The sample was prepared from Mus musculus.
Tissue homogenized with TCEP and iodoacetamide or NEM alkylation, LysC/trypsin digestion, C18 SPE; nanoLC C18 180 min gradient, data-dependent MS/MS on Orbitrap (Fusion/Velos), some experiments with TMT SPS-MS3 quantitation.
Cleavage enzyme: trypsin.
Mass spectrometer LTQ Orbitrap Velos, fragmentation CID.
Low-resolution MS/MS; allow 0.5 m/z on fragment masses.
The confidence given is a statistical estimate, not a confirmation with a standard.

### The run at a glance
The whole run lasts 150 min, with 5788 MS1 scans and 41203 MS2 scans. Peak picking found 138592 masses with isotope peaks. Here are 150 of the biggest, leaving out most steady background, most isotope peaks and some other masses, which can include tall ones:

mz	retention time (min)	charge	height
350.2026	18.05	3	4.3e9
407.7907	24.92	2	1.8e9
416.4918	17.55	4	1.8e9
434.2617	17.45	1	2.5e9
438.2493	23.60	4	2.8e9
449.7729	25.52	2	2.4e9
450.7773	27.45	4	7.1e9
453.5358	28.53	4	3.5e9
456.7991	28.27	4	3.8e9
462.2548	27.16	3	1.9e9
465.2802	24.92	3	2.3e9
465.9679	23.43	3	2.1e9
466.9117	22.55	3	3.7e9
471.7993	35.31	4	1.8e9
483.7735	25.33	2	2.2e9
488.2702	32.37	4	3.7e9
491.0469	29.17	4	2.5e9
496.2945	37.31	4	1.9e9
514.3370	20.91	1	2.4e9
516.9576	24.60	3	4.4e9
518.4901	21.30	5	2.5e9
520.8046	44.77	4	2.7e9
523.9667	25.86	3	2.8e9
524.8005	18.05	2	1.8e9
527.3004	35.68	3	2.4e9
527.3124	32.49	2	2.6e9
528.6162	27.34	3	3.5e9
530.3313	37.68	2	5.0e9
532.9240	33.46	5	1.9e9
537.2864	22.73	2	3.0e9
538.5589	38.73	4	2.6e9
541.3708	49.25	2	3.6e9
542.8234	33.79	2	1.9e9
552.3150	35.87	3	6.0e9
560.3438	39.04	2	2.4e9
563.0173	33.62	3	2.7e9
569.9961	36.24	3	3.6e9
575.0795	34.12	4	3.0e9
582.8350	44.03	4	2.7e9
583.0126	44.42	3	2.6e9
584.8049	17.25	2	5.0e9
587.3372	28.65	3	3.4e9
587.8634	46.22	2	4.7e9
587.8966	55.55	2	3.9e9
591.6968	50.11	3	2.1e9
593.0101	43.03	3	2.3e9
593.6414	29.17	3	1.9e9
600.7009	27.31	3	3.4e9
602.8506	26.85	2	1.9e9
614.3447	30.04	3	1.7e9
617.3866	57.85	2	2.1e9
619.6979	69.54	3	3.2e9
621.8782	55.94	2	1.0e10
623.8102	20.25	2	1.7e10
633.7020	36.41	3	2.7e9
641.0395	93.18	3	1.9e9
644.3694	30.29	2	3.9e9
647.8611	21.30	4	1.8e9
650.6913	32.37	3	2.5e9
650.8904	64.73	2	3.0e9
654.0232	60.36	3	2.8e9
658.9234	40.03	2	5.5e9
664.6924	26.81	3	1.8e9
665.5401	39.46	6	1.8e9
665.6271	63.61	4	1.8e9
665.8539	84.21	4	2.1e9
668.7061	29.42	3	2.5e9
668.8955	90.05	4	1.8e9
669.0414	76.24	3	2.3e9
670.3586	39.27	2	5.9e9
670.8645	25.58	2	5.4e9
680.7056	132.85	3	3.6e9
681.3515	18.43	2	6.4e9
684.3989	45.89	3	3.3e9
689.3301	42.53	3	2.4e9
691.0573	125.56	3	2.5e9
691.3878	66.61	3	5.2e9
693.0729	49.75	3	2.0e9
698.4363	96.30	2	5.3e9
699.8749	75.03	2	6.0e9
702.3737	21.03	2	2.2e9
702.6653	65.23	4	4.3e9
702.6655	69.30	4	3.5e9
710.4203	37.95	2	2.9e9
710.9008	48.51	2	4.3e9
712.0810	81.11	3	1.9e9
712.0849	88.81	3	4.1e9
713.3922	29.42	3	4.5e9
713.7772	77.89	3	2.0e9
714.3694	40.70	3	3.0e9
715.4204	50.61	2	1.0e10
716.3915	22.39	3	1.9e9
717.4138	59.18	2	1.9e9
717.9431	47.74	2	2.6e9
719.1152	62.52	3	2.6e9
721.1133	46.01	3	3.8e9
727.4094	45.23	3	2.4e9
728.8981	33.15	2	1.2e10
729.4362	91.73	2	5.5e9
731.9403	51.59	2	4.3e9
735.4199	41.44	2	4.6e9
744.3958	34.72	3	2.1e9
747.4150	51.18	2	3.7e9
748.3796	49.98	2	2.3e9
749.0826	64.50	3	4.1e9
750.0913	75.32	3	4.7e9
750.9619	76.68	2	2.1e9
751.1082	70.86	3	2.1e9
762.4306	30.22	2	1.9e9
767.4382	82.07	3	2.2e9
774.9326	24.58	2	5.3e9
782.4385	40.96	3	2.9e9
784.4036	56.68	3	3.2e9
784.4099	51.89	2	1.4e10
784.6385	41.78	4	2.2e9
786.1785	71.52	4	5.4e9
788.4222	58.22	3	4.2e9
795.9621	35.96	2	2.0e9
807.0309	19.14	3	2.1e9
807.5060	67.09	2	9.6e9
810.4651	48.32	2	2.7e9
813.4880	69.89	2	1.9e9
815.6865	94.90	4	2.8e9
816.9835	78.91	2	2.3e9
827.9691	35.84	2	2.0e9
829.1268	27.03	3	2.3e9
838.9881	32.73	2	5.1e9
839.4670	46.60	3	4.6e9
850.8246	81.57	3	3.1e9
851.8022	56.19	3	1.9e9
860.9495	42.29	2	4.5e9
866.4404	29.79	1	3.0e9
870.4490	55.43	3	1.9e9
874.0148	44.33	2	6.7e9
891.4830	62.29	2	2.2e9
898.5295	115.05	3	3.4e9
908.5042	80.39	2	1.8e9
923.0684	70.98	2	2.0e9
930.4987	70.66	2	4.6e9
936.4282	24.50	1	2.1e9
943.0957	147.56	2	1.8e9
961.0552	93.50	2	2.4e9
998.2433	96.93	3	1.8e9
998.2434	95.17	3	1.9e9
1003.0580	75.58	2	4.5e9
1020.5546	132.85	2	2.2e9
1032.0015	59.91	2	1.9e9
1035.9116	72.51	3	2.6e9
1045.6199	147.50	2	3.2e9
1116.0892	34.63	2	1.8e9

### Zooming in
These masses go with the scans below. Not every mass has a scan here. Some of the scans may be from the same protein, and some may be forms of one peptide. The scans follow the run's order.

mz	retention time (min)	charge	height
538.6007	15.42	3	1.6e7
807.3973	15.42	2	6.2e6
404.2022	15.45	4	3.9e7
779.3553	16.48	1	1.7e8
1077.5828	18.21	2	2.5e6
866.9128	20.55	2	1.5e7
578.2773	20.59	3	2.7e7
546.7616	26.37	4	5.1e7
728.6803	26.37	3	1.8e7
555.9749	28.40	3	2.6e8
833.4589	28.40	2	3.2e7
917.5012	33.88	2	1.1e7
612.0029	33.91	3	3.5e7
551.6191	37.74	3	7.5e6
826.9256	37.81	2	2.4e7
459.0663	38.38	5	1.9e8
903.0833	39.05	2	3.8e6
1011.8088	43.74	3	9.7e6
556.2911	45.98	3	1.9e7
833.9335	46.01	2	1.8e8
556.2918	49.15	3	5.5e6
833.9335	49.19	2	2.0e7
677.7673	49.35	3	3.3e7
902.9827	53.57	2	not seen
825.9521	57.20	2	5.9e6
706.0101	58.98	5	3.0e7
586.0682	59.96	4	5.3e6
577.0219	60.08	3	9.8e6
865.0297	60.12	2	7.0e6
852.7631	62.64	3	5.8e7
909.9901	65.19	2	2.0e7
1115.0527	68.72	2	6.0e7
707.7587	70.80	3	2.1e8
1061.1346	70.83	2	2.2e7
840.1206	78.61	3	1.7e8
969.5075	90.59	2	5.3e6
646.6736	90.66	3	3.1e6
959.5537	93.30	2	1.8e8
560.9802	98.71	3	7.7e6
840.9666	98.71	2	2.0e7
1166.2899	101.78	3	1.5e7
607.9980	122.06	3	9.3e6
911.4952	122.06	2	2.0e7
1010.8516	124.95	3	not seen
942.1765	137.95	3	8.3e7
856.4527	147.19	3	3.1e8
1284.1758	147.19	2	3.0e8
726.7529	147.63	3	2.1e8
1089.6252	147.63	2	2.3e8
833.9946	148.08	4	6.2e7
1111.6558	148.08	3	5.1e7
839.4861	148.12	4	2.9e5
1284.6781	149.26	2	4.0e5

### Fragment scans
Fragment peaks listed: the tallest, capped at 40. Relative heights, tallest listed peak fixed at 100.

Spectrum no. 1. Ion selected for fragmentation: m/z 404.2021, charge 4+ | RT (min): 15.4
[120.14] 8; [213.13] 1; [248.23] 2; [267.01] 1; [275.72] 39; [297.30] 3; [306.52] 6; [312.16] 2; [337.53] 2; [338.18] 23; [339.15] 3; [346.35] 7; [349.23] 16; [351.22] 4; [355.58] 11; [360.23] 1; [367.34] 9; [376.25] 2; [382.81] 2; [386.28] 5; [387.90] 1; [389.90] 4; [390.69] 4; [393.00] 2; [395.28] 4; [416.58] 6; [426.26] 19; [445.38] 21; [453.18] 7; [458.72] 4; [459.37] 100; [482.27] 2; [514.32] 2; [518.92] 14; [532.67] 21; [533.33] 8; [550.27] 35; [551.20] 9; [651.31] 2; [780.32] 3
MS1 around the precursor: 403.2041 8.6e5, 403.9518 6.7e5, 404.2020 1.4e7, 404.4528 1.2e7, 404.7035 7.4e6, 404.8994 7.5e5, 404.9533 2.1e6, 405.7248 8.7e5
Fragment ions: 120.14 (imm(F)), 275.72 (y4²⁺), 338.18 (y2), 349.23 (y5²⁺), 355.58 (b6³⁺), 367.34 (b1), 426.26 (b8³⁺), 453.18 (y3), 459.37 (b5²⁺), 482.27 (y7²⁺), 514.32 (b2), 532.67 (b6²⁺), 550.27 (y4), 551.20 (y4 M+1), 651.31 (b3), 780.32 (b4)
Top hit: (tmt)-HFHEHFPDYR
Posterior probability: 0.99
Protein: Lanosterol synthase (Lss, Q8BLN5)

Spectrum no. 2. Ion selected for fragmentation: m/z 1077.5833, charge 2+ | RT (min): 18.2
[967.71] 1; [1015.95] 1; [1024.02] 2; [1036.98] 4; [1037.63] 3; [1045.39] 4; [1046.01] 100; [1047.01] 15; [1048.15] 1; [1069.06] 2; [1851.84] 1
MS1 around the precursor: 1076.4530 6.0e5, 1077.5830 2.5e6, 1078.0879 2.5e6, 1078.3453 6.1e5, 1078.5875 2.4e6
Fragment ions: 1046.01 (b6), 1047.01 (b6 M+1)
Top hit: (tmt)-QK(tmt)TGTAEM(ox)SSILEER
Posterior probability: 0.25
Protein: ATP synthase F(1) complex subunit alpha, mitochondrial (Atp5f1a, Q03265), if the peptide is right

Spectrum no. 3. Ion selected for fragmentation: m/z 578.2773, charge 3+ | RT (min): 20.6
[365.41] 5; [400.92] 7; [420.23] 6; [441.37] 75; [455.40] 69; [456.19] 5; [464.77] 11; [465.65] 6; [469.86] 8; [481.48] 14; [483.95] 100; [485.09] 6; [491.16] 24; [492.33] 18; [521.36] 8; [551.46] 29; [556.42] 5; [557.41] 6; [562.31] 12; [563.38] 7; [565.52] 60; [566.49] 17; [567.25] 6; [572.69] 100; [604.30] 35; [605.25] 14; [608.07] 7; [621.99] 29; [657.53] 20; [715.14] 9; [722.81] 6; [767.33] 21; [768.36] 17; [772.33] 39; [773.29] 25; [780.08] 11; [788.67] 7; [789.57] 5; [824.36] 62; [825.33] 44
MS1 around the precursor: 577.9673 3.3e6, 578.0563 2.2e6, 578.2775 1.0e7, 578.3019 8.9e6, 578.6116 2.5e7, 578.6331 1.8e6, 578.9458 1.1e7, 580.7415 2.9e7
Fragment ions: 420.23 (y3), 455.40 (b6²⁺), 481.48 (y8²⁺), 483.95 (b7²⁺), 491.16 (y4), 565.52 (b8²⁺), 604.30 (y5), 605.25 (y5 M+1), 621.99 (b9²⁺), 657.53 (b10²⁺), 715.14 (b4), 722.81 (b11²⁺), 767.33 (y6), 772.33 (b5), 773.29 (b5 M+1), 780.08 (b12²⁺), 824.36 (y7)
Top hit: (tmt)-EAC(nem)GGHGYLAMNR
Posterior probability: 0.99
Protein: Peroxisomal acyl-coenzyme A oxidase 3 (Acox3, Q9EPL9)

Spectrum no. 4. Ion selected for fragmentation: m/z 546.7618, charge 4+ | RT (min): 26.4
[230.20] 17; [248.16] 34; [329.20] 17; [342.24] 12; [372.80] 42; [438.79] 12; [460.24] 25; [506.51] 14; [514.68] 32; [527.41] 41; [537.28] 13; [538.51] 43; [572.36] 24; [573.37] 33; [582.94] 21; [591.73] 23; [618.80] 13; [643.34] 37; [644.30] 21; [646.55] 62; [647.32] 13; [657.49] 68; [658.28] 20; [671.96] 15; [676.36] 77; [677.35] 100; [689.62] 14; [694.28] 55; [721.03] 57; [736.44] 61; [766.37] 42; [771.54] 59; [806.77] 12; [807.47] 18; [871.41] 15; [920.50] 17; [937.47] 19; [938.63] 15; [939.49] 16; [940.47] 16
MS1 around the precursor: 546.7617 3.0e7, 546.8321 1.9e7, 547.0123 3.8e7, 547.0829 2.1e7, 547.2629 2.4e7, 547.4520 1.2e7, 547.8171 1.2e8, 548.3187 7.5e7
Fragment ions: 372.80 (y6²⁺), 438.79 (y11³⁺), 460.24 (y4), 514.68 (y12³⁺), 527.41 (y9²⁺), 538.51 (y13³⁺), 572.36 (b3), 582.94 (y10-H2O²⁺), 591.73 (y10²⁺), 618.80 (b13³⁺), 643.34 (b4), 657.49 (y11²⁺), 721.03 (b10²⁺), 771.54 (y12²⁺), 806.77 (y13²⁺), 871.41 (b5)
Top hit: (tmt)-ITQAC(nem)MEGHDFHEGVR
Posterior probability: 0.99
Protein: 3-hydroxyisobutyryl-CoA hydrolase, mitochondrial (Hibch, Q8QZS1)

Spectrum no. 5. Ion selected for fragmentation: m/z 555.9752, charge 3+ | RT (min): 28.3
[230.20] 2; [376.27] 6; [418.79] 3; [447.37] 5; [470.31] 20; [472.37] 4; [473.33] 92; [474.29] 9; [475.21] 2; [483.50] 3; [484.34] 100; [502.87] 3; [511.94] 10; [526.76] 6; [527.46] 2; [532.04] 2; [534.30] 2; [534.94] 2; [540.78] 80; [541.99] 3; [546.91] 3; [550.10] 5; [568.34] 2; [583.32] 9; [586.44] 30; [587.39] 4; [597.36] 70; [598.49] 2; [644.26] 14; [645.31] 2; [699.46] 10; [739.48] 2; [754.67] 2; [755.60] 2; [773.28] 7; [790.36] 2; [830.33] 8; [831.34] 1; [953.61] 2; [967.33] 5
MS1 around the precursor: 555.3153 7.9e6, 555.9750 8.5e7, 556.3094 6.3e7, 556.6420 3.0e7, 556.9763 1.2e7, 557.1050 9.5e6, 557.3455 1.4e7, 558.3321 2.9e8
Fragment ions: 376.27 (y1), 418.79 (y5²⁺), 447.37 (y6²⁺), 473.33 (y2), 474.29 (y2 M+1), 484.34 (b6²⁺), 502.87 (y7-H2O²⁺), 511.94 (y7²⁺), 540.78 (b7²⁺), 550.10 (p-H2O³⁺), 586.44 (y3), 587.39 (y3 M+1), 597.36 (b8²⁺), 644.26 (b3), 645.31 (b3 M+1), 699.46 (y4), 773.28 (b4), 830.33 (b5), 831.34 (b5 M+1), 967.33 (b6)
Top hit: (tmt)-AC(nem)DEGHIIPK(tmt)
Posterior probability: 0.99
Protein: Isovaleryl-CoA dehydrogenase, mitochondrial (Ivd, Q9JHI5)

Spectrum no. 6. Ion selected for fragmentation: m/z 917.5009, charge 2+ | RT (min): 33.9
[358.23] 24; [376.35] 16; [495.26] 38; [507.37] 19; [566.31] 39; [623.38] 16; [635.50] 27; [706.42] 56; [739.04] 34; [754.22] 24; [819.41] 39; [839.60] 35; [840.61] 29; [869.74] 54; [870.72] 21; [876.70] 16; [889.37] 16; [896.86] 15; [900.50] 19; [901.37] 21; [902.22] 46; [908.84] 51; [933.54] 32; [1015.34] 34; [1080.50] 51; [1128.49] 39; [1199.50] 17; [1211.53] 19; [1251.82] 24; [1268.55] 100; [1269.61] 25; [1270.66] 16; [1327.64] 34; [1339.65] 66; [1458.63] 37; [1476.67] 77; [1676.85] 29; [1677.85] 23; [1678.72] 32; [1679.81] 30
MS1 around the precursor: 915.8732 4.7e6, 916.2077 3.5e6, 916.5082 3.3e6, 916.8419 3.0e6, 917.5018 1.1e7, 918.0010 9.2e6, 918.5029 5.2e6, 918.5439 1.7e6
Fragment ions: 358.23 (b1 or y1-H2O), 376.35 (y1), 495.26 (b2), 507.37 (y2), 566.31 (b3), 623.38 (b4), 706.42 (y4), 739.04 (y11²⁺), 754.22 (b5), 819.41 (y5), 901.37 (b6), 908.84 (p-H2O²⁺), 933.54 (y6), 1015.34 (b7), 1080.50 (y7), 1128.49 (b8), 1199.50 (b9), 1211.53 (y8), 1268.55 (y9), 1269.61 (y9 M+1), 1327.64 (b10), 1339.65 (y10), 1458.63 (b11), 1476.67 (y11)
Top hit: (tmt)-QHAGMFNIAQMK(tmt)
Posterior probability: 0.99
Protein: Molybdenum cofactor biosynthesis protein 1 (Mocs1, Q5RKZ7)

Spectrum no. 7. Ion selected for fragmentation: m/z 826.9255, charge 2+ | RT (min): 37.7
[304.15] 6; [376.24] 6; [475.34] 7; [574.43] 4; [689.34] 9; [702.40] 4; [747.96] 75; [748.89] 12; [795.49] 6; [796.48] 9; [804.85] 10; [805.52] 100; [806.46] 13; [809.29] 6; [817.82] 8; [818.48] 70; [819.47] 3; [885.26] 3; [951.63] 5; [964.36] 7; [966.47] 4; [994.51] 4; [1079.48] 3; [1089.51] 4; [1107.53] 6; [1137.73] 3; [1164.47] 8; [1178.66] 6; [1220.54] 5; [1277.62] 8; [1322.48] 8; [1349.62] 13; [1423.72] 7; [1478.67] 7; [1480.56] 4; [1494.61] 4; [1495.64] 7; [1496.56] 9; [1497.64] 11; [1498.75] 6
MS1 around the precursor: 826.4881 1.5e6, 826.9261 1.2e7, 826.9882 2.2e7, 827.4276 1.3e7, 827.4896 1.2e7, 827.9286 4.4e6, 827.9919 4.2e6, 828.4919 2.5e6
Fragment ions: 304.15 (y2), 689.34 (b5), 817.82 (p-H2O²⁺), 964.36 (y8), 966.47 (a8), 994.51 (b8), 1079.48 (a9), 1089.51 (b9-H2O), 1107.53 (b9), 1164.47 (y10), 1220.54 (b10), 1322.48 (y12), 1349.62 (b11), 1478.67 (b12)
Top hit: (tmt)-TGTAEMSSILEER
Posterior probability: 0.99
Protein: ATP synthase F(1) complex subunit alpha, mitochondrial (Atp5f1a, Q03265)

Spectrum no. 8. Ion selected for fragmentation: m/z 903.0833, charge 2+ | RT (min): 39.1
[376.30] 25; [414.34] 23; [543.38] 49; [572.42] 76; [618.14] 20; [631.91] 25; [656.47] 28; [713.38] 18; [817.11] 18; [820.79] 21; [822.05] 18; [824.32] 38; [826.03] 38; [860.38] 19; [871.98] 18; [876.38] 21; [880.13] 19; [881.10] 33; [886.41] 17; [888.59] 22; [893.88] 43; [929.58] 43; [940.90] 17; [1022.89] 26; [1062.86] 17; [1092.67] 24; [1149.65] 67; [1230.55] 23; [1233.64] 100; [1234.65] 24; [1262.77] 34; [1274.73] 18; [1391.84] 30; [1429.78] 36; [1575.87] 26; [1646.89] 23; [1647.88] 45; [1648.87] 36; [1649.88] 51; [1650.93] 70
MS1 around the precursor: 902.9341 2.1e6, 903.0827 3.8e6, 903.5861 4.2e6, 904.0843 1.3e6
Fragment ions: 376.30 (y1), 414.34 (b2), 543.38 (b3), 572.42 (y3), 631.91 (y7²⁺), 656.47 (b4), 713.38 (b5), 876.38 (b6), 893.88 (p-H2O²⁺), 929.58 (y4), 1092.67 (y5), 1149.65 (y6), 1233.64 (b7), 1234.65 (b7 M+1), 1262.77 (y7), 1391.84 (y8), 1429.78 (b9)
Top hit: (tmt)-AIELGYK(tmt)PVK(tmt)
Posterior probability: 0.99
Protein: Molybdenum cofactor biosynthesis protein 1 (Mocs1, Q5RKZ7)

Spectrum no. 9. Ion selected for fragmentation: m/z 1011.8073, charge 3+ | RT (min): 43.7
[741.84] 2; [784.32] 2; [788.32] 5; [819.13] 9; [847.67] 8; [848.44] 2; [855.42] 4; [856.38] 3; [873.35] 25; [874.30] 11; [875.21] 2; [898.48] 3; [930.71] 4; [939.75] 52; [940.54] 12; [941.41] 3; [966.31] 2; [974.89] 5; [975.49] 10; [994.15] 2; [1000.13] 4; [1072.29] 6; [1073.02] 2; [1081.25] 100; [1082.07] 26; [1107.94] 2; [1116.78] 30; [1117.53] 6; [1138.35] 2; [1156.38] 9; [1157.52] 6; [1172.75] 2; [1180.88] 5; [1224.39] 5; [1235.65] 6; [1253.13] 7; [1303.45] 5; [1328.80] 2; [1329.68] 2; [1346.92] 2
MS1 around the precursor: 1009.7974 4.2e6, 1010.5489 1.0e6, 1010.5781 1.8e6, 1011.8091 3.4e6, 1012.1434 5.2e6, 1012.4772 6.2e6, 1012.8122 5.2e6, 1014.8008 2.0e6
Fragment ions: 784.32 (b7-H2O), 819.13 (y16²⁺), 847.67 (y17²⁺), 873.35 (b8), 874.30 (b8 M+1), 939.75 (y19²⁺), 974.89 (y20²⁺), 1081.25 (y22²⁺), 1116.78 (y23²⁺), 1156.38 (b11), 1157.52 (b11 M+1)
Top hit: C(nem)LSTGSQAPDAPSGPGPTSNQLTHVDSAGR
Posterior probability: 0.90
Protein: Molybdenum cofactor biosynthesis protein 1 (Mocs1, Q5RKZ7)

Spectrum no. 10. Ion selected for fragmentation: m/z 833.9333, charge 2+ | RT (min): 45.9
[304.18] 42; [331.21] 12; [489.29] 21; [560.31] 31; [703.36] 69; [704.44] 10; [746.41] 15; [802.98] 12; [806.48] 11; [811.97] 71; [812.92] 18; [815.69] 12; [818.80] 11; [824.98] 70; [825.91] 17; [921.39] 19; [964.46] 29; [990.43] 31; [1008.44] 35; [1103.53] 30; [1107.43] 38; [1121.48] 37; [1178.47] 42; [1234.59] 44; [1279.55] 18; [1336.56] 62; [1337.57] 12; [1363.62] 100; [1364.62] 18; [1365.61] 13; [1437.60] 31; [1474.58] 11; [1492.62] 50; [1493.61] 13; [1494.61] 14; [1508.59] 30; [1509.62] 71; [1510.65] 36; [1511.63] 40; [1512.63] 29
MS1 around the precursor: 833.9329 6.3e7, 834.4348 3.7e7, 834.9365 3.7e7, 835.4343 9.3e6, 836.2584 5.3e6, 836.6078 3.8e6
Relative to scan 7, the neutral mass is about 14.02 Da heavier. Recurring here: that scan's y2 and y8. Shifted by that mass: that scan's b5 to 703.36, b8 to 1008.44, b9 to 1121.48, b10 to 1234.59, b11 to 1363.62.
Fragment ions: 304.18 (y2), 331.21 (b1), 489.29 (b3), 560.31 (b4), 703.36 (b5), 704.44 (b5 M+1), 746.41 (y6), 824.98 (p-H2O²⁺), 921.39 (b7), 964.46 (y8), 990.43 (b8-H2O), 1008.44 (b8), 1103.53 (b9-H2O), 1107.43 (y9), 1121.48 (b9), 1178.47 (y10), 1234.59 (b10), 1279.55 (y11), 1336.56 (y12), 1337.57 (y12 M+1), 1363.62 (b11), 1364.62 (b11 M+1), 1474.58 (b12-H2O), 1492.62 (b12), 1493.61 (b12 M+1)
Top hit: (tmt)-TGTAE(me)MSSILEER
Posterior probability: 0.90
Protein: ATP synthase F(1) complex subunit alpha, mitochondrial (Atp5f1a, Q03265)

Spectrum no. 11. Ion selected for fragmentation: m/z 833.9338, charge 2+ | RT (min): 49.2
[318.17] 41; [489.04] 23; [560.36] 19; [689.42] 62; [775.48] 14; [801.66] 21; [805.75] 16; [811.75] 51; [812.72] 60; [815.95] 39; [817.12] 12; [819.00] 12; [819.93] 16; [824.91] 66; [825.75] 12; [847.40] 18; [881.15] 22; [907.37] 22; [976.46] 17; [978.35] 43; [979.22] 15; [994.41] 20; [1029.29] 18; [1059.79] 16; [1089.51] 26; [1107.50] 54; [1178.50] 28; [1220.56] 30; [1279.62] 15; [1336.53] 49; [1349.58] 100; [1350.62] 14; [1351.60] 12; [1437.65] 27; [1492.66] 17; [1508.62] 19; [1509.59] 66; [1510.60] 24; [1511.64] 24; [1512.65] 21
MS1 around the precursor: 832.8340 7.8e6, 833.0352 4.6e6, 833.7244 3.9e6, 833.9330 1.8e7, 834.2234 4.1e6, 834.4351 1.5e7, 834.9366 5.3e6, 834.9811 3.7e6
The same precursor as scan 10, but 3 min later. A modification may sit on another residue here, which would move the fragments between the two sites. The peaks in common include scan 10's b12, y9, y10, y11 and y12.
Fragment ions: 318.17 (y2), 560.36 (y4 or b4), 689.42 (b5), 824.91 (p-H2O²⁺), 847.40 (y7), 907.37 (b7), 976.46 (b8-H2O), 978.35 (y8), 979.22 (y8 M+1), 994.41 (b8), 1089.51 (b9-H2O or y9-H2O), 1107.50 (y9), 1178.50 (y10), 1220.56 (b10), 1279.62 (y11), 1336.53 (y12), 1349.58 (b11), 1350.62 (b11 M+1), 1492.66 (b12)
Top hit: (tmt)-TGTAEMSSILEE(me)R
Posterior probability: 0.85
Protein: ATP synthase F(1) complex subunit alpha, mitochondrial (Atp5f1a, Q03265)

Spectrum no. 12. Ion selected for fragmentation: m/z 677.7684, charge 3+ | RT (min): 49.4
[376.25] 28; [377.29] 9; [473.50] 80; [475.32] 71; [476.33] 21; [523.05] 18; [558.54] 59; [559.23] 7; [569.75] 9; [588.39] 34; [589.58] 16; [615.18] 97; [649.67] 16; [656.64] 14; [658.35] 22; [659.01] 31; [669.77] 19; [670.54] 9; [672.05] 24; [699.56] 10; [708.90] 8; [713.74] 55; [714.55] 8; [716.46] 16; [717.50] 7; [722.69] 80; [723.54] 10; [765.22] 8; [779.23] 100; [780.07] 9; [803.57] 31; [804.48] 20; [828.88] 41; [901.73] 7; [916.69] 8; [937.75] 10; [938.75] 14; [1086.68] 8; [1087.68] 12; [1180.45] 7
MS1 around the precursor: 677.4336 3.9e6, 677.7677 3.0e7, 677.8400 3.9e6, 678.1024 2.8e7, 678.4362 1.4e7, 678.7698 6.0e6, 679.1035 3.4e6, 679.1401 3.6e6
Fragment ions: 376.25 (y1), 377.29 (y1 M+1), 473.50 (b5²⁺), 475.32 (y2), 476.33 (y2 M+1), 523.05 (b6²⁺), 558.54 (b7²⁺), 588.39 (y3), 589.58 (y3 M+1), 615.18 (b8²⁺), 658.35 (b9²⁺), 672.05 (p-H2O³⁺), 716.46 (y4), 717.50 (y4 M+1), 722.69 (b10²⁺ or y12²⁺), 779.23 (b11²⁺), 803.57 (y5), 804.48 (y5 M+1), 828.88 (b12²⁺), 916.69 (y6), 1086.68 (y8)
Top hit: (tmt)-K(tmt)SVGDVALSQIVK(tmt)
Posterior probability: 0.99
Protein: Activating signal cointegrator 1 complex subunit 3 (Ascc3, E9PZJ8)

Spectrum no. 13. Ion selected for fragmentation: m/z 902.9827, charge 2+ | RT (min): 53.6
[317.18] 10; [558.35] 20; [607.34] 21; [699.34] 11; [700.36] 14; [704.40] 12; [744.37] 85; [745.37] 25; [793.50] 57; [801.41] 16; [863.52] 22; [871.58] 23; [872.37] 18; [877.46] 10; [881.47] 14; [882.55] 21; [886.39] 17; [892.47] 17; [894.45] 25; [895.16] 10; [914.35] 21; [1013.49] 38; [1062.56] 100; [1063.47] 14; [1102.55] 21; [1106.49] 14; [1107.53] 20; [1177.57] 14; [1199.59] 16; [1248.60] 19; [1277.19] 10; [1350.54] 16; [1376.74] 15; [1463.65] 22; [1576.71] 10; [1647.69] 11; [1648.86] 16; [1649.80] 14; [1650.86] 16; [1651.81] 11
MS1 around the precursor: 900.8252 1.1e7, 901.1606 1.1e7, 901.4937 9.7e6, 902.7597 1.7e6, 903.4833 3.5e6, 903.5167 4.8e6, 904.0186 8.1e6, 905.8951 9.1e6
Fragment ions: 699.34 (b5), 704.40 (y6), 801.41 (y7-H2O), 1106.49 (y10)
Top hit: (tmt)-ILGADTSVDLEETGR
Posterior probability: 0.60
Protein: ATP synthase F(1) complex subunit alpha, mitochondrial (Atp5f1a, Q03265), if the peptide is right

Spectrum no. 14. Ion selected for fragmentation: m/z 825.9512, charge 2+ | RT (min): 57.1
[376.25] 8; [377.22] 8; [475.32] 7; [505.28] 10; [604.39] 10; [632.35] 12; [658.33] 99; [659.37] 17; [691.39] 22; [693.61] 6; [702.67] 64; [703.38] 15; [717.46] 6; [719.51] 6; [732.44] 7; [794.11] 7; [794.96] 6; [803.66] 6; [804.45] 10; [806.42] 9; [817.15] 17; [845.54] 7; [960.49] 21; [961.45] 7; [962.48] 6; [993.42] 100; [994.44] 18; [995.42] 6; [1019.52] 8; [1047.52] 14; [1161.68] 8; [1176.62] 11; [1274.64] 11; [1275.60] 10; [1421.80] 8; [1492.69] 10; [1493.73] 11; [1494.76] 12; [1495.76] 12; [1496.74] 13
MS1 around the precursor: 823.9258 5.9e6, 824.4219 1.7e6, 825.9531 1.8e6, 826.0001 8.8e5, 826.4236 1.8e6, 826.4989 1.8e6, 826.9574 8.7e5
Fragment ions: 376.25 (y1), 377.22 (b1), 505.28 (b2), 604.39 (b3 or y2), 691.39 (y3), 717.46 (b4), 806.42 (y4), 817.15 (p-H2O²⁺), 845.54 (b5), 960.49 (b6), 961.45 (b6 M+1), 1019.52 (a7), 1047.52 (y6 or b7), 1274.64 (y8)
Top hit: (tmt)-FQVLQDSC(nem)K(tmt)
Posterior probability: 0.99
Protein: Activating signal cointegrator 1 complex subunit 3 (Ascc3, E9PZJ8)

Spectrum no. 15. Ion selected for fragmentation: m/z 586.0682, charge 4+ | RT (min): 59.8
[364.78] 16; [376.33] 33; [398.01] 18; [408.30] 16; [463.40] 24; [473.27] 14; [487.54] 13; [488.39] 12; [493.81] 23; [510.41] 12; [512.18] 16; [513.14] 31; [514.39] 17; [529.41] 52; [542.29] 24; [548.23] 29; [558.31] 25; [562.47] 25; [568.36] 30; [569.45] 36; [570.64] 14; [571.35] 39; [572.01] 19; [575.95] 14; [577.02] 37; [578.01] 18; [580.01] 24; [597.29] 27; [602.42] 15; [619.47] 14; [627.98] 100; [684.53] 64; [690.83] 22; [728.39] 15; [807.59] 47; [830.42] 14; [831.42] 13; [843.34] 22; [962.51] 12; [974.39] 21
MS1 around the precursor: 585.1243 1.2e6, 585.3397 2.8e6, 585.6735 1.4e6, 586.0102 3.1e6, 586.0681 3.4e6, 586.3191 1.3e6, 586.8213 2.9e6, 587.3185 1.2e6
Fragment ions: 364.78 (y6²⁺), 408.30 (b3²⁺ or y3-NH3), 571.35 (b6²⁺), 597.29 (y5), 627.98 (b7²⁺), 684.53 (b8²⁺), 728.39 (y6), 807.59 (b10²⁺), 843.34 (y7), 974.39 (y8)
Top hit: (tmt)-DIK(tmt)PDNILMDMN(deam)GHIR
Posterior probability: 0.85
Protein: Serine/threonine-protein kinase MRCK alpha (Cdc42bpa, Q3UU96)

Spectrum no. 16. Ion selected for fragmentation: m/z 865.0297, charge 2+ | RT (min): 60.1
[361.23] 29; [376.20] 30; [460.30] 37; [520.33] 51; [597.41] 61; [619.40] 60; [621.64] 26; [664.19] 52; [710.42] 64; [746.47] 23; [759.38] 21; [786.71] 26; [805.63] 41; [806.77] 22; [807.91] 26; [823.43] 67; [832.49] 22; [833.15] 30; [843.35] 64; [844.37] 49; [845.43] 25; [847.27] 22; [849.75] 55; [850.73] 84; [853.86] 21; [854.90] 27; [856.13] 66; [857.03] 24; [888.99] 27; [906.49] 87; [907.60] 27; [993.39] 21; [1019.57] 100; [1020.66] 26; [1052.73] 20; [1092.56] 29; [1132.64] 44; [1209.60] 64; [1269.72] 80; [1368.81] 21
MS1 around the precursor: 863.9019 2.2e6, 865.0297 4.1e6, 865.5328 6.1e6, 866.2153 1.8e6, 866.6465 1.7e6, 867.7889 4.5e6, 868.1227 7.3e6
Fragment ions: 361.23 (b1), 376.20 (y1), 460.30 (b2), 520.33 (y3), 597.41 (b3), 619.40 (y4), 710.42 (b4), 805.63 (y6), 806.77 (y6 M+1), 823.43 (b5), 856.13 (p-H2O²⁺), 906.49 (y7), 907.60 (y7 M+1), 1019.57 (y8), 1020.66 (y8 M+1), 1092.56 (b8-H2O), 1132.64 (y9), 1209.60 (b9), 1269.72 (y10), 1368.81 (y11)
Top hit: (tmt)-MVHILTSVVGSK(tmt)
Posterior probability: 0.99
Protein: Ataxin-2 (Atxn2, O70305)

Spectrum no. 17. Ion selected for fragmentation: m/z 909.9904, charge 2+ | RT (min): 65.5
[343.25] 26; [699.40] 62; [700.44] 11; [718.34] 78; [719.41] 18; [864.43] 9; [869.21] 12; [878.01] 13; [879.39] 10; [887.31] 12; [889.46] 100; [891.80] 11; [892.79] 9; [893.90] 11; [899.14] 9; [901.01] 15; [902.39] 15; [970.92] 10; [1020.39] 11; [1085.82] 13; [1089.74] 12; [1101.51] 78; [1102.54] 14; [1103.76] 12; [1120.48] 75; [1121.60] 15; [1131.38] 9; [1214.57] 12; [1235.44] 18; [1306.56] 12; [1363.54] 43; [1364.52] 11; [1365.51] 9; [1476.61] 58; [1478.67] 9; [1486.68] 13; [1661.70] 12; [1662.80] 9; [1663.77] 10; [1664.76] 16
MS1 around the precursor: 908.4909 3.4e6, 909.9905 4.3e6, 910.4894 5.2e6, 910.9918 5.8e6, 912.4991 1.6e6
Fragment ions: 343.25 (b1), 699.40 (b5), 700.44 (b5 M+1), 718.34 (y6), 719.41 (y6 M+1), 887.31 (b7), 901.01 (p-H2O²⁺), 1101.51 (b9), 1102.54 (b9 M+1), 1120.48 (y10), 1121.60 (y10 M+1), 1214.57 (b10), 1235.44 (y11), 1306.56 (y12), 1363.54 (y13), 1364.52 (y13 M+1), 1476.61 (y14), 1486.68 (b12)
Top hit: (tmt)-ILGADTSVDLE(me)ETGR
Posterior probability: 0.50
Also possible: (tmt)-ILGADTSVDLEE(me)TGR, probability 0.40
Localization is not certain.
Protein: ATP synthase F(1) complex subunit alpha, mitochondrial (Atp5f1a, Q03265)

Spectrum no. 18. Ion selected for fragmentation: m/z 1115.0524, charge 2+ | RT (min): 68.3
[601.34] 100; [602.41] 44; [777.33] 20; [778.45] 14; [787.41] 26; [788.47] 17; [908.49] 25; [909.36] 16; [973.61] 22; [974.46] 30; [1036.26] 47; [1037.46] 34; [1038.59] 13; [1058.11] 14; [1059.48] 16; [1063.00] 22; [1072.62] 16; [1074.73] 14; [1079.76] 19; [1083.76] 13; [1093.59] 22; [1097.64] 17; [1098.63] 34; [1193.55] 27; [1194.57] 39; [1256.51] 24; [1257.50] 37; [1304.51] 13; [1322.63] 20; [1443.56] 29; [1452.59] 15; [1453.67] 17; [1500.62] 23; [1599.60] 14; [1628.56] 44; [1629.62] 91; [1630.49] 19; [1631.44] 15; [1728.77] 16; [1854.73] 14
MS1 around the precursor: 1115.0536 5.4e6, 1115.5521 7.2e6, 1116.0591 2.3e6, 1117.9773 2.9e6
Fragment ions: 601.34 (y3), 602.41 (y3 M+1), 777.33 (b4), 787.41 (y5), 788.47 (y5 M+1), 908.49 (b5), 909.36 (b5 M+1), 973.61 (y6), 1036.26 (b6), 1093.59 (b7), 1193.55 (y8), 1256.51 (b8), 1304.51 (y9-NH3), 1452.59 (y10), 1453.67 (y10 M+1), 1628.56 (b11)
Top hit: (tmt)-GYC(nem)VMQGYWGEPQK(tmt)
Posterior probability: 0.99
Protein: Medium-chain acyl-CoA ligase ACSF2, mitochondrial (Acsf2, Q8VCW8)

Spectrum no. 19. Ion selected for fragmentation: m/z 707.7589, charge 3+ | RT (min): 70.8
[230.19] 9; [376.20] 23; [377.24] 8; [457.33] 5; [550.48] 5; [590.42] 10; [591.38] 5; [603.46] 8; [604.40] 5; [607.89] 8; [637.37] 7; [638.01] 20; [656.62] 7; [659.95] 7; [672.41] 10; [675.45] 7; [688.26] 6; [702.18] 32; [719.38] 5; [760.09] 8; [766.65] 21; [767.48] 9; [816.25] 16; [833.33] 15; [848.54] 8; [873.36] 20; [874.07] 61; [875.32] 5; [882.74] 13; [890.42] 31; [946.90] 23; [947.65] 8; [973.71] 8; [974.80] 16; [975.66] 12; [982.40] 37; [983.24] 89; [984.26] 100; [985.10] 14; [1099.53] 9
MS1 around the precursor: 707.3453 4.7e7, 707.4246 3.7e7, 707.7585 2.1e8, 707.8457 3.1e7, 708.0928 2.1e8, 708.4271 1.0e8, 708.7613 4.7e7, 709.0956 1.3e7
Fragment ions: 376.20 (y1), 377.24 (y1 M+1), 457.33 (b2), 590.42 (y3), 591.38 (y3 M+1), 603.46 (y6²⁺), 637.37 (b7²⁺), 659.95 (y7²⁺), 675.45 (b4), 719.38 (y4), 766.65 (b9²⁺), 816.25 (b10²⁺), 833.33 (y10²⁺), 848.54 (y5), 873.36 (b11²⁺), 890.42 (y11²⁺)
Top hit: (tmt)-LNFAQLK(tmt)EEVDK(tmt)
Posterior probability: 0.99
Protein: Medium-chain acyl-CoA ligase ACSF2, mitochondrial (Acsf2, Q8VCW8)

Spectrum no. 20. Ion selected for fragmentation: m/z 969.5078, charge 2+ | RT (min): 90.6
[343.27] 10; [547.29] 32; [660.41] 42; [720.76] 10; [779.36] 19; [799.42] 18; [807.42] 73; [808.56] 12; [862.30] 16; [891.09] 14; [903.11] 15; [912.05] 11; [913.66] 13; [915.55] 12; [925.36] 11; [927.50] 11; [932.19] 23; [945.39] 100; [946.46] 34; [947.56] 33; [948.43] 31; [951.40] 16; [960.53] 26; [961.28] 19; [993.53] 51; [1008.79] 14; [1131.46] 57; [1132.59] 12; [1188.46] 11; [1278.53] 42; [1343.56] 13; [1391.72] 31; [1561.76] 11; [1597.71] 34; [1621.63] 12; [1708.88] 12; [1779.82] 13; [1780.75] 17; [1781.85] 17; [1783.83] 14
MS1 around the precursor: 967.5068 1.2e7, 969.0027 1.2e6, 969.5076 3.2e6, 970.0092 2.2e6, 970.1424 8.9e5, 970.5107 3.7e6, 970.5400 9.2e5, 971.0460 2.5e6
Fragment ions: 547.29 (b3), 660.41 (b4), 779.36 (a5), 807.42 (b5), 808.56 (b5 M+1), 927.50 (y9-H2O), 945.39 (y9), 946.46 (y9 M+1), 960.53 (p-H2O²⁺), 993.53 (b6), 1131.46 (y10), 1132.59 (y10 M+1), 1278.53 (y11), 1391.72 (y12), 1561.76 (b12-H2O)
Top hit: (tmt)-STELFWPSMASLPSR
Posterior probability: 0.90
Protein: Angiomotin-like protein 1 (Amotl1, Q9D4H4)

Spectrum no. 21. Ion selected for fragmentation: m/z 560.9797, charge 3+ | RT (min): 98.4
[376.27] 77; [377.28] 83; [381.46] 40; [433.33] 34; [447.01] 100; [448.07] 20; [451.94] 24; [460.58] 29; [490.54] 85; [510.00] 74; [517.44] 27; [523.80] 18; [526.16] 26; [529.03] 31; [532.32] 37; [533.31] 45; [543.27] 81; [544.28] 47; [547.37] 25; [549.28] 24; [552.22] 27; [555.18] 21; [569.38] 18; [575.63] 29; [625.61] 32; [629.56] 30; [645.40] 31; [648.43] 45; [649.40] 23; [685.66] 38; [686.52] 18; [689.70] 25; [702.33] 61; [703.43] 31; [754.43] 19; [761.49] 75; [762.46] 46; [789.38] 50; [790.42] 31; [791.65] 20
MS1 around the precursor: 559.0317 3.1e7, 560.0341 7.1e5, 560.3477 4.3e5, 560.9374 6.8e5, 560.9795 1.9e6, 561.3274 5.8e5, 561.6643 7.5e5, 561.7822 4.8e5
Fragment ions: 447.01 (b6²⁺), 451.94 (y8-H2O²⁺), 490.54 (b7²⁺), 517.44 (y9²⁺), 532.32 (y4), 549.28 (b3), 555.18 (p-H2O³⁺), 575.63 (b9²⁺), 645.40 (y5), 648.43 (b4 or y11²⁺), 689.70 (b11²⁺), 702.33 (y6), 703.43 (y6 M+1), 761.49 (b5), 762.46 (b5 M+1), 789.38 (y7), 790.42 (y7 M+1)
Top hit: (tmt)-GVYVLMSGLDLER
Posterior probability: 0.99
Protein: Isovaleryl-CoA dehydrogenase, mitochondrial (Ivd, Q9JHI5)

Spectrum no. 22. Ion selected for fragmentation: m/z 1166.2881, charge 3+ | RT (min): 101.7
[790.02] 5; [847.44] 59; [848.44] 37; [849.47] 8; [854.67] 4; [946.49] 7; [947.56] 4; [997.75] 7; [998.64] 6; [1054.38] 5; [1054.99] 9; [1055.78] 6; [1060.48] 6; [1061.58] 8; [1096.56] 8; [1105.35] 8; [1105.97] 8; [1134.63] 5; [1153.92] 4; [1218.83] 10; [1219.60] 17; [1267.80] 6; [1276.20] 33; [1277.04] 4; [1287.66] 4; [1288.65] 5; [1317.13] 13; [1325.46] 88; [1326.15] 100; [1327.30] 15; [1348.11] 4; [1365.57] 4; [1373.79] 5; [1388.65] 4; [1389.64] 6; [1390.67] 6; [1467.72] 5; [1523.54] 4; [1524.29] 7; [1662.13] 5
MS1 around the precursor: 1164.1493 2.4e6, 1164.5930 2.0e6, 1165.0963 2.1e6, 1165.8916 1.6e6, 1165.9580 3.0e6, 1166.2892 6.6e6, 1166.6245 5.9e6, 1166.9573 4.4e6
Fragment ions: 790.02 (b12²⁺), 847.44 (y7), 848.44 (y7 M+1), 854.67 (b13²⁺), 946.49 (y8), 947.56 (y8 M+1), 1054.99 (b17²⁺), 1060.48 (y9), 1105.35 (b18²⁺), 1218.83 (b20²⁺), 1287.66 (y11), 1317.13 (b22-NH3²⁺), 1325.46 (b22²⁺), 1365.57 (b10), 1373.79 (b23²⁺), 1388.65 (y12), 1523.54 (b26²⁺)
Top hit: (tmt)-IM(ox)PHTEAQIVNVETGELTNLNVPGELYIR via the M+1 peak
Posterior probability: 0.50
Also possible: (tmt)-IM(ox)PHTEAQIVNVETGELTNLN(deam)VPGELYIR, probability 0.15; (tmt)-IM(ox)PHTEAQIVN(deam)VETGELTNLNVPGELYIR, probability 0.10
Protein: Medium-chain acyl-CoA ligase ACSF2, mitochondrial (Acsf2, Q8VCW8), if the peptide is right

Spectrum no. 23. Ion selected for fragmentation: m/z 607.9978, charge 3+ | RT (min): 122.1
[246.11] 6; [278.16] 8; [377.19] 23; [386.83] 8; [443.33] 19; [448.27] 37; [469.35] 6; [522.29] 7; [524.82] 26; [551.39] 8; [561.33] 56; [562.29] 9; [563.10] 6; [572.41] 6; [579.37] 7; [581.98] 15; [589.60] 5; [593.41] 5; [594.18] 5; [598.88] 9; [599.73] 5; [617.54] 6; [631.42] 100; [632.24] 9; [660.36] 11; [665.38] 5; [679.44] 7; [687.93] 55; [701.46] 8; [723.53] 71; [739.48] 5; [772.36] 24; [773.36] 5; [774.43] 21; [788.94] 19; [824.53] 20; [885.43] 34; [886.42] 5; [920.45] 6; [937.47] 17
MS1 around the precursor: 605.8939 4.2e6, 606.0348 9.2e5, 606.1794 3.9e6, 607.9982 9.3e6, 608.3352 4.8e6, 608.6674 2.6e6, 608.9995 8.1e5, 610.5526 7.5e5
Fragment ions: 246.11 (y2), 377.19 (y3), 386.83 (b6²⁺), 443.33 (b7²⁺), 448.27 (y4), 469.35 (y8²⁺), 524.82 (b8²⁺), 561.33 (y5), 562.29 (y5 M+1), 572.41 (b4), 581.98 (b9²⁺), 631.42 (b10²⁺), 660.36 (y6), 687.93 (b11²⁺), 701.46 (b5), 723.53 (b12²⁺), 772.36 (b6), 773.36 (b6 M+1), 774.43 (y7), 788.94 (b13²⁺), 824.53 (b14²⁺), 885.43 (b7), 886.42 (b7 M+1), 920.45 (y8-NH3), 937.47 (y8)
Top hit: (tmt)-GGLDEALYNVIAMAR
Posterior probability: 0.99
Protein: Selenocysteine insertion sequence-binding protein 2-like (Secisbp2l, Q6A098)

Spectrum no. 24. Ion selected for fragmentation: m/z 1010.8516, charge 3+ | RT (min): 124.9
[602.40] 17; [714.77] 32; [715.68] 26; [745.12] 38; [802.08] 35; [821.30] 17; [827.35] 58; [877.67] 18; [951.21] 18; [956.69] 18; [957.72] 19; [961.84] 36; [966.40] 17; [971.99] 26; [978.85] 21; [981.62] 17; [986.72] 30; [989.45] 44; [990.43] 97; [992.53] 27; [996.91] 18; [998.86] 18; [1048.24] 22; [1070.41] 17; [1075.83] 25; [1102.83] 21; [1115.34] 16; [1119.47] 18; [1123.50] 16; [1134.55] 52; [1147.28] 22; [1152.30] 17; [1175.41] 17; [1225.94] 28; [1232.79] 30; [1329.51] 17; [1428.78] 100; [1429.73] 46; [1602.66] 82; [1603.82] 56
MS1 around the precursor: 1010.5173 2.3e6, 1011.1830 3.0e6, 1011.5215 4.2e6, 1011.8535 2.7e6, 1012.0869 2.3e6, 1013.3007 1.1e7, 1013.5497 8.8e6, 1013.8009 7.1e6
Fragment ions: 714.77 (y11²⁺), 745.12 (b10²⁺), 802.08 (b11²⁺), 827.35 (y6), 956.69 (b14²⁺), 990.43 (y7), 1102.83 (b16²⁺), 1119.47 (y8), 1428.78 (b21²⁺ or y11), 1602.66 (b11), 1603.82 (b11 M+1)
Top hit: C(nem)QFGPTDK(tmt)EEIPVLEYPLQQWR
Posterior probability: 0.90
Protein: Peroxisomal acyl-coenzyme A oxidase 3 (Acox3, Q9EPL9)

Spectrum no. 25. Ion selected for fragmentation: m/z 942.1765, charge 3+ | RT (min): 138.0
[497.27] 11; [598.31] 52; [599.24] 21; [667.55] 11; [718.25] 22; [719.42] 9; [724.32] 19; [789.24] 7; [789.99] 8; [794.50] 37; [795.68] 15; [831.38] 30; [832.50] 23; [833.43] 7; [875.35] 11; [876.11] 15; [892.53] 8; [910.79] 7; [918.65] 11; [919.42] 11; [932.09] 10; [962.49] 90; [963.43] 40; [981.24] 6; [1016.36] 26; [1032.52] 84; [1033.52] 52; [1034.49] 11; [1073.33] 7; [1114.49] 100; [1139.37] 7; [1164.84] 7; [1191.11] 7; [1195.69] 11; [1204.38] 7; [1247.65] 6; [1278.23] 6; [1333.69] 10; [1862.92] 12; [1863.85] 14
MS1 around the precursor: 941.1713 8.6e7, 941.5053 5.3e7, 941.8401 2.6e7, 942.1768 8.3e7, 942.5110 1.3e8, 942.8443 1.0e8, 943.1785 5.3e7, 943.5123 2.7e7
Fragment ions: 497.27 (y4), 598.31 (y5), 599.24 (y5 M+1), 667.55 (b11²⁺), 724.32 (b12²⁺), 789.24 (b13²⁺), 794.50 (y7), 795.68 (y7 M+1), 875.35 (b15²⁺), 919.42 (b7), 932.09 (b16²⁺), 962.49 (y9), 963.43 (y9 M+1), 1016.36 (b18²⁺), 1032.52 (b8), 1033.52 (b8 M+1), 1114.49 (b20²⁺), 1164.84 (b21²⁺), 1204.38 (b22-H2O²⁺), 1333.69 (b11), 1862.92 (b16), 1863.85 (b16 M+1)
Top hit: (tmt)-TGANAQFLPGFLMGDLPAPVTPQPR
Posterior probability: 0.90
Protein: Nucleoporin NUP35 (Nup35, Q8R4R6)

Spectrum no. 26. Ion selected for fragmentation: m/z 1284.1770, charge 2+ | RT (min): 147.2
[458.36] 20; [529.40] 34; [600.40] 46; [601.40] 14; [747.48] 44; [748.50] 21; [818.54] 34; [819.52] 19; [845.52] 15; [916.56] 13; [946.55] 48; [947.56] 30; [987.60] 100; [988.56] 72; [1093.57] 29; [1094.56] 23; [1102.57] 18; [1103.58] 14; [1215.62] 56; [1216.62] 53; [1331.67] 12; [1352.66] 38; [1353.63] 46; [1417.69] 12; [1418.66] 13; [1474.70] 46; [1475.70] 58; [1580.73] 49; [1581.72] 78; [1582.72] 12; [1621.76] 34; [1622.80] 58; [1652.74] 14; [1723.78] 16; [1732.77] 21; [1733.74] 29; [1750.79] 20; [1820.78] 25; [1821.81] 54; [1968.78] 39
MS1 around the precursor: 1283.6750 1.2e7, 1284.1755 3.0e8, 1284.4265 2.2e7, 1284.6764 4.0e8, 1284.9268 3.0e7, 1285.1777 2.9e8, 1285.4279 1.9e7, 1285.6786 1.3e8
Fragment ions: 458.36 (b2), 529.40 (b3), 600.40 (b4), 601.40 (b4 M+1), 747.48 (b5), 748.50 (b5 M+1), 818.54 (b6), 819.52 (b6 M+1), 845.52 (y7), 916.56 (y8), 946.55 (b7), 947.56 (b7 M+1), 987.60 (y9), 988.56 (y9 M+1), 1093.57 (b8), 1094.56 (b8 M+1), 1102.57 (y10), 1103.58 (y10 M+1), 1215.62 (y11), 1216.62 (y11 M+1), 1352.66 (b11), 1417.69 (y13), 1418.66 (y13 M+1), 1474.70 (y14), 1580.73 (b13), 1621.76 (y15), 1732.77 (y16-NH3), 1820.78 (y17)
Top hit: (tmt)-EVAAFAQFGSDLDAATQQLLSR
Posterior probability: 0.99
Protein: ATP synthase F(1) complex subunit alpha, mitochondrial (Atp5f1a, Q03265)

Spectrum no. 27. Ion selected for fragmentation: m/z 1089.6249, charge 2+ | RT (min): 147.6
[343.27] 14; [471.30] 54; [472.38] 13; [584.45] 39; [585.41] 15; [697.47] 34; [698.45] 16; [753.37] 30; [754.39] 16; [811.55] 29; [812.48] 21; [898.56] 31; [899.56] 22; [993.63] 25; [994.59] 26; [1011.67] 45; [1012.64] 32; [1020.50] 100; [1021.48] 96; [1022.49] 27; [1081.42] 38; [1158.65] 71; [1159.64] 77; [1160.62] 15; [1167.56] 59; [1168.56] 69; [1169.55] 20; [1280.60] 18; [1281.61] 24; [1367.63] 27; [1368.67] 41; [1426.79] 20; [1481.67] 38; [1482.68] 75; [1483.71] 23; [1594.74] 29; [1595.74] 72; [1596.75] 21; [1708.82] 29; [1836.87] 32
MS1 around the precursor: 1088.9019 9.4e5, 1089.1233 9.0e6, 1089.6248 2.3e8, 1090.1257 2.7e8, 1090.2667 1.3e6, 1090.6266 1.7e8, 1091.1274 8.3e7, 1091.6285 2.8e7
Fragment ions: 343.27 (b1), 471.30 (b2), 472.38 (b2 M+1), 584.45 (b3 or y10²⁺), 697.47 (b4), 698.45 (b4 M+1), 753.37 (y6), 754.39 (y6 M+1), 811.55 (b5), 898.56 (b6), 899.56 (b6 M+1), 993.63 (b7-H2O), 994.59 (b7-NH3), 1011.67 (b7), 1012.64 (b7 M+1), 1020.50 (y9), 1081.42 (p-NH3²⁺), 1158.65 (b8), 1167.56 (y10), 1280.60 (y11), 1367.63 (y12), 1481.67 (y13), 1594.74 (y14)
Top hit: (tmt)-LQILNSIFPGIGC(nem)PVPR
Posterior probability: 0.99
Protein: E3 ubiquitin-protein ligase MARCHF5 (Marchf5, Q3KNM2)

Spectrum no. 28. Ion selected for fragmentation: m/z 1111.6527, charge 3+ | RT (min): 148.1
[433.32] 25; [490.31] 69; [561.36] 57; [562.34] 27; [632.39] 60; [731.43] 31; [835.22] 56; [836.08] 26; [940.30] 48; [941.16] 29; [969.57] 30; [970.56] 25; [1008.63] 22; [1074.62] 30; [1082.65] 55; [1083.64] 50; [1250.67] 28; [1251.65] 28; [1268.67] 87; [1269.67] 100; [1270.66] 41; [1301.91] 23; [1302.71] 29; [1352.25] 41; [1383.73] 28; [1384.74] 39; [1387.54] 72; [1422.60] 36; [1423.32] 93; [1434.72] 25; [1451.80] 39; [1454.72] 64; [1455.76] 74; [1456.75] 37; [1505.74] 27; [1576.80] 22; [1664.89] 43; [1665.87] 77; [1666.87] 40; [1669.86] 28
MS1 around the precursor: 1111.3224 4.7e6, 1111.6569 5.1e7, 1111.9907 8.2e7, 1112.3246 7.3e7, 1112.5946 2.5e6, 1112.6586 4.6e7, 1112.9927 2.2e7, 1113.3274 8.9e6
Fragment ions: 433.32 (y2), 490.31 (y3), 561.36 (y4), 562.34 (y4 M+1), 632.39 (y5), 731.43 (y6), 835.22 (y15²⁺), 940.30 (y17²⁺), 969.57 (b7), 1074.62 (y9), 1082.65 (b8 or y20²⁺), 1250.67 (b10-H2O), 1268.67 (b10), 1301.91 (b23²⁺), 1383.73 (b11), 1422.60 (b26²⁺), 1454.72 (b12), 1664.89 (b14)
Top hit: (tmt)-LPDLTTVISVDAPLPGTLLLDDIVAAGGK(tmt)
Posterior probability: 0.90
Protein: Medium-chain acyl-CoA ligase ACSF2, mitochondrial (Acsf2, Q8VCW8)

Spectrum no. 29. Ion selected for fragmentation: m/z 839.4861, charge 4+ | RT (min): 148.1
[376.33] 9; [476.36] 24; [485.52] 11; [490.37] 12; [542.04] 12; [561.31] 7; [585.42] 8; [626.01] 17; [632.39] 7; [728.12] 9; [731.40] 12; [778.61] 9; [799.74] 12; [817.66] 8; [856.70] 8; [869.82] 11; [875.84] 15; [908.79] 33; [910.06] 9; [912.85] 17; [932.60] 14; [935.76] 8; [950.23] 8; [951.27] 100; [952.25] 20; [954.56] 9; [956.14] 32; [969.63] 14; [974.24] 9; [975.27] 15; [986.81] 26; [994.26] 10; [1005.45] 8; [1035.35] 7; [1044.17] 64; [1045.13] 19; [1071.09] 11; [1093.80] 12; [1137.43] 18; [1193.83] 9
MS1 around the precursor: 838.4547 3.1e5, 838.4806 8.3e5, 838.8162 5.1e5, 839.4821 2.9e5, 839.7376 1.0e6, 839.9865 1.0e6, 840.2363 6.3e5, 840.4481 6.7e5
Fragment ions: 376.33 (y1), 485.52 (b7²⁺), 490.37 (y3), 542.04 (b8²⁺), 561.31 (y4), 585.42 (b9²⁺), 632.39 (y5), 728.12 (b12²⁺), 731.40 (y6), 910.06 (b16²⁺), 951.27 (y17²⁺), 969.63 (b7), 986.81 (y18²⁺), 1035.35 (y19-H2O²⁺), 1044.17 (y19²⁺), 1093.80 (y20²⁺), 1137.43 (y21²⁺), 1193.83 (y22²⁺)
Top hit: (tmt)-LPDLTTVISVDAPLPGTLLLDDIVAAGGK(tmt) + a sodium ion in place of a proton (+21.982 Da) (site open)
Posterior probability: 0.40
Protein: Medium-chain acyl-CoA ligase ACSF2, mitochondrial (Acsf2, Q8VCW8), if the peptide is right

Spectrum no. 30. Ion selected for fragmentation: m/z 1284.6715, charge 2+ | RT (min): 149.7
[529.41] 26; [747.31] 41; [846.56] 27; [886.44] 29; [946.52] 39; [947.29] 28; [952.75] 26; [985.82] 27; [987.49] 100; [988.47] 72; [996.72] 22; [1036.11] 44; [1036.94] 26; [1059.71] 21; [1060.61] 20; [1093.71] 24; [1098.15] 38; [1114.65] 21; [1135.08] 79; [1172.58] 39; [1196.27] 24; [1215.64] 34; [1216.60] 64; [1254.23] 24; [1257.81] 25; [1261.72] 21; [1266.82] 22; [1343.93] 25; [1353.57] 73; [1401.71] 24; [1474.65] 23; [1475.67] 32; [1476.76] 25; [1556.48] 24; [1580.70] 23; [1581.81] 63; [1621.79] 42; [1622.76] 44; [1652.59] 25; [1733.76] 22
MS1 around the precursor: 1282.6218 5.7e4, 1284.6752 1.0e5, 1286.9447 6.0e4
Fragment ions: 529.41 (b3), 747.31 (b5), 846.56 (y7), 946.52 (b7), 1093.71 (b8), 1216.60 (y11), 1401.71 (y13-NH3), 1475.67 (y14), 1476.76 (y14 M+1), 1580.70 (b13), 1622.76 (y15), 1733.76 (y16-NH3)
Top hit: (tmt)-EVAAFAQFGSDLDAATQQ(deam)LLSR
Posterior probability: 0.20
Also possible: (tmt)-EVAAFAQFGSDLDAATQ(deam)QLLSR, probability 0.20
Localization is not certain.
Protein: ATP synthase F(1) complex subunit alpha, mitochondrial (Atp5f1a, Q03265), if the peptide is right

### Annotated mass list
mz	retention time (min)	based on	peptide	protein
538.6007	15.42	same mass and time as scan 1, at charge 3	(tmt)-HFHEHFPDYR	Lss
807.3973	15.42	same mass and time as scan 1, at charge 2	(tmt)-HFHEHFPDYR	Lss
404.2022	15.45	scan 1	(tmt)-HFHEHFPDYR	Lss
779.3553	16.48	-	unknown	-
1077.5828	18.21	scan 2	(tmt)-QK(tmt)TGTAEM(ox)SSILEER (only a guess)	Atp5f1a, if the peptide is right
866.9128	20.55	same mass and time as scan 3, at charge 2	(tmt)-EAC(nem)GGHGYLAMNR	Acox3
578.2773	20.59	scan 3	(tmt)-EAC(nem)GGHGYLAMNR	Acox3
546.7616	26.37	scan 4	(tmt)-ITQAC(nem)MEGHDFHEGVR	Hibch
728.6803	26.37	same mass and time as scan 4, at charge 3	(tmt)-ITQAC(nem)MEGHDFHEGVR	Hibch
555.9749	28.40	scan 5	(tmt)-AC(nem)DEGHIIPK(tmt)	Ivd
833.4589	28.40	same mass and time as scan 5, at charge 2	(tmt)-AC(nem)DEGHIIPK(tmt)	Ivd
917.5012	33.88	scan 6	(tmt)-QHAGMFNIAQMK(tmt)	Mocs1
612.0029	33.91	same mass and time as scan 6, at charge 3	(tmt)-QHAGMFNIAQMK(tmt)	Mocs1
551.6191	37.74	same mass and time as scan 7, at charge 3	(tmt)-TGTAEMSSILEER	Atp5f1a
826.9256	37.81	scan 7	(tmt)-TGTAEMSSILEER	Atp5f1a
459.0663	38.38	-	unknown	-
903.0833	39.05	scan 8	(tmt)-AIELGYK(tmt)PVK(tmt)	Mocs1
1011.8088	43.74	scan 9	C(nem)LSTGSQAPDAPSGPGPTSNQLTHVDSAGR	Mocs1
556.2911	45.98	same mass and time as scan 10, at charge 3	(tmt)-TGTAE(me)MSSILEER	Atp5f1a
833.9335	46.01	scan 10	(tmt)-TGTAE(me)MSSILEER	Atp5f1a
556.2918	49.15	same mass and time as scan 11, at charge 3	(tmt)-TGTAEMSSILEE(me)R	Atp5f1a
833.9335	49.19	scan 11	(tmt)-TGTAEMSSILEE(me)R	Atp5f1a
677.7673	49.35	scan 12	(tmt)-K(tmt)SVGDVALSQIVK(tmt)	Ascc3
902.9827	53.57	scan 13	(tmt)-ILGADTSVDLEETGR (uncertain)	Atp5f1a, if the peptide is right
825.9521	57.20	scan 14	(tmt)-FQVLQDSC(nem)K(tmt)	Ascc3
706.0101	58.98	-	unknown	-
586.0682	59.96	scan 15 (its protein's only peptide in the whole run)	(tmt)-DIK(tmt)PDNILMDMN(deam)GHIR	Cdc42bpa (rests on one peptide)
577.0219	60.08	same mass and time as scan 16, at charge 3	(tmt)-MVHILTSVVGSK(tmt)	Atxn2
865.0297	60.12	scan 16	(tmt)-MVHILTSVVGSK(tmt)	Atxn2
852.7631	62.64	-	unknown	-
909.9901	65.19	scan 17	(tmt)-ILGADTSVDLE(me)ETGR (site uncertain)	Atp5f1a
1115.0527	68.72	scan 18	(tmt)-GYC(nem)VMQGYWGEPQK(tmt)	Acsf2
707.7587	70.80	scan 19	(tmt)-LNFAQLK(tmt)EEVDK(tmt)	Acsf2
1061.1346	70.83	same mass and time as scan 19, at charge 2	(tmt)-LNFAQLK(tmt)EEVDK(tmt)	Acsf2
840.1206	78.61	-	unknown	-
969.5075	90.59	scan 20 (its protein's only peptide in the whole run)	(tmt)-STELFWPSMASLPSR	Amotl1 (rests on one peptide)
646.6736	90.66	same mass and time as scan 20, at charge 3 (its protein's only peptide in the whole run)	(tmt)-STELFWPSMASLPSR	Amotl1 (rests on one peptide)
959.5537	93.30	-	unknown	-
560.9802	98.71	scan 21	(tmt)-GVYVLMSGLDLER	Ivd
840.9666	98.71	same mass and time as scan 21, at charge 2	(tmt)-GVYVLMSGLDLER	Ivd
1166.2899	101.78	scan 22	(tmt)-IM(ox)PHTEAQIVNVETGELTNLNVPGELYIR via the M+1 peak (only a guess)	Acsf2, if the peptide is right
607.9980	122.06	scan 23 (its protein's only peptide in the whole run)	(tmt)-GGLDEALYNVIAMAR	Secisbp2l (rests on one peptide)
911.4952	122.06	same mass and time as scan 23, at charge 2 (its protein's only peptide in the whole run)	(tmt)-GGLDEALYNVIAMAR	Secisbp2l (rests on one peptide)
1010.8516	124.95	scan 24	C(nem)QFGPTDK(tmt)EEIPVLEYPLQQWR	Acox3
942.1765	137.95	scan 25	(tmt)-TGANAQFLPGFLMGDLPAPVTPQPR	Nup35
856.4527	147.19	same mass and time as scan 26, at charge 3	(tmt)-EVAAFAQFGSDLDAATQQLLSR	Atp5f1a
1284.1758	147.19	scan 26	(tmt)-EVAAFAQFGSDLDAATQQLLSR	Atp5f1a
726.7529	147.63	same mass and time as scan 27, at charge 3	(tmt)-LQILNSIFPGIGC(nem)PVPR	Marchf5
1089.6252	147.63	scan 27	(tmt)-LQILNSIFPGIGC(nem)PVPR	Marchf5
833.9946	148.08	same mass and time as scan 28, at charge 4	(tmt)-LPDLTTVISVDAPLPGTLLLDDIVAAGGK(tmt)	Acsf2
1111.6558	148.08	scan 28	(tmt)-LPDLTTVISVDAPLPGTLLLDDIVAAGGK(tmt)	Acsf2
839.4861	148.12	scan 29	(tmt)-LPDLTTVISVDAPLPGTLLLDDIVAAGGK(tmt) + a sodium ion in place of a proton (+21.982 Da) (site open) (only a guess)	Acsf2, if the peptide is right
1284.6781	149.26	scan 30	(tmt)-EVAAFAQFGSDLDAATQQ(deam)LLSR (only a guess)	Atp5f1a, if the peptide is right

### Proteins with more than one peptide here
- Scans 3 and 24: 2 peptides of Peroxisomal acyl-coenzyme A oxidase 3 (Acox3, Q9EPL9). These scans cover residues 334-355 and 424-436 of its 700 residues.
- Scans 5 and 21: 2 peptides of Isovaleryl-CoA dehydrogenase, mitochondrial (Ivd, Q9JHI5). These scans cover residues 273-285 and 347-356 of its 424 residues.
- Scans 6, 8 and 9: 3 peptides of Molybdenum cofactor biosynthesis protein 1 (Mocs1, Q5RKZ7). These scans cover residues 206-215, 365-376 and 461-490 of its 636 residues.
- Scans 7, 10, 11, 17 and 26: 3 peptides of ATP synthase F(1) complex subunit alpha, mitochondrial (Atp5f1a, Q03265). These scans cover residues 46-73 and 442-463 of its 553 residues. Scans 2, 13 and 30 may belong here too.
- Scans 12 and 14: 2 peptides of Activating signal cointegrator 1 complex subunit 3 (Ascc3, E9PZJ8). These scans cover residues 303-311 and 595-607 of its 2198 residues.
- Scans 18, 19 and 28: 3 peptides of Medium-chain acyl-CoA ligase ACSF2, mitochondrial (Acsf2, Q8VCW8). These scans cover residues 100-111, 210-238 and 465-478 of its 615 residues. Scans 22 and 29 may belong here too.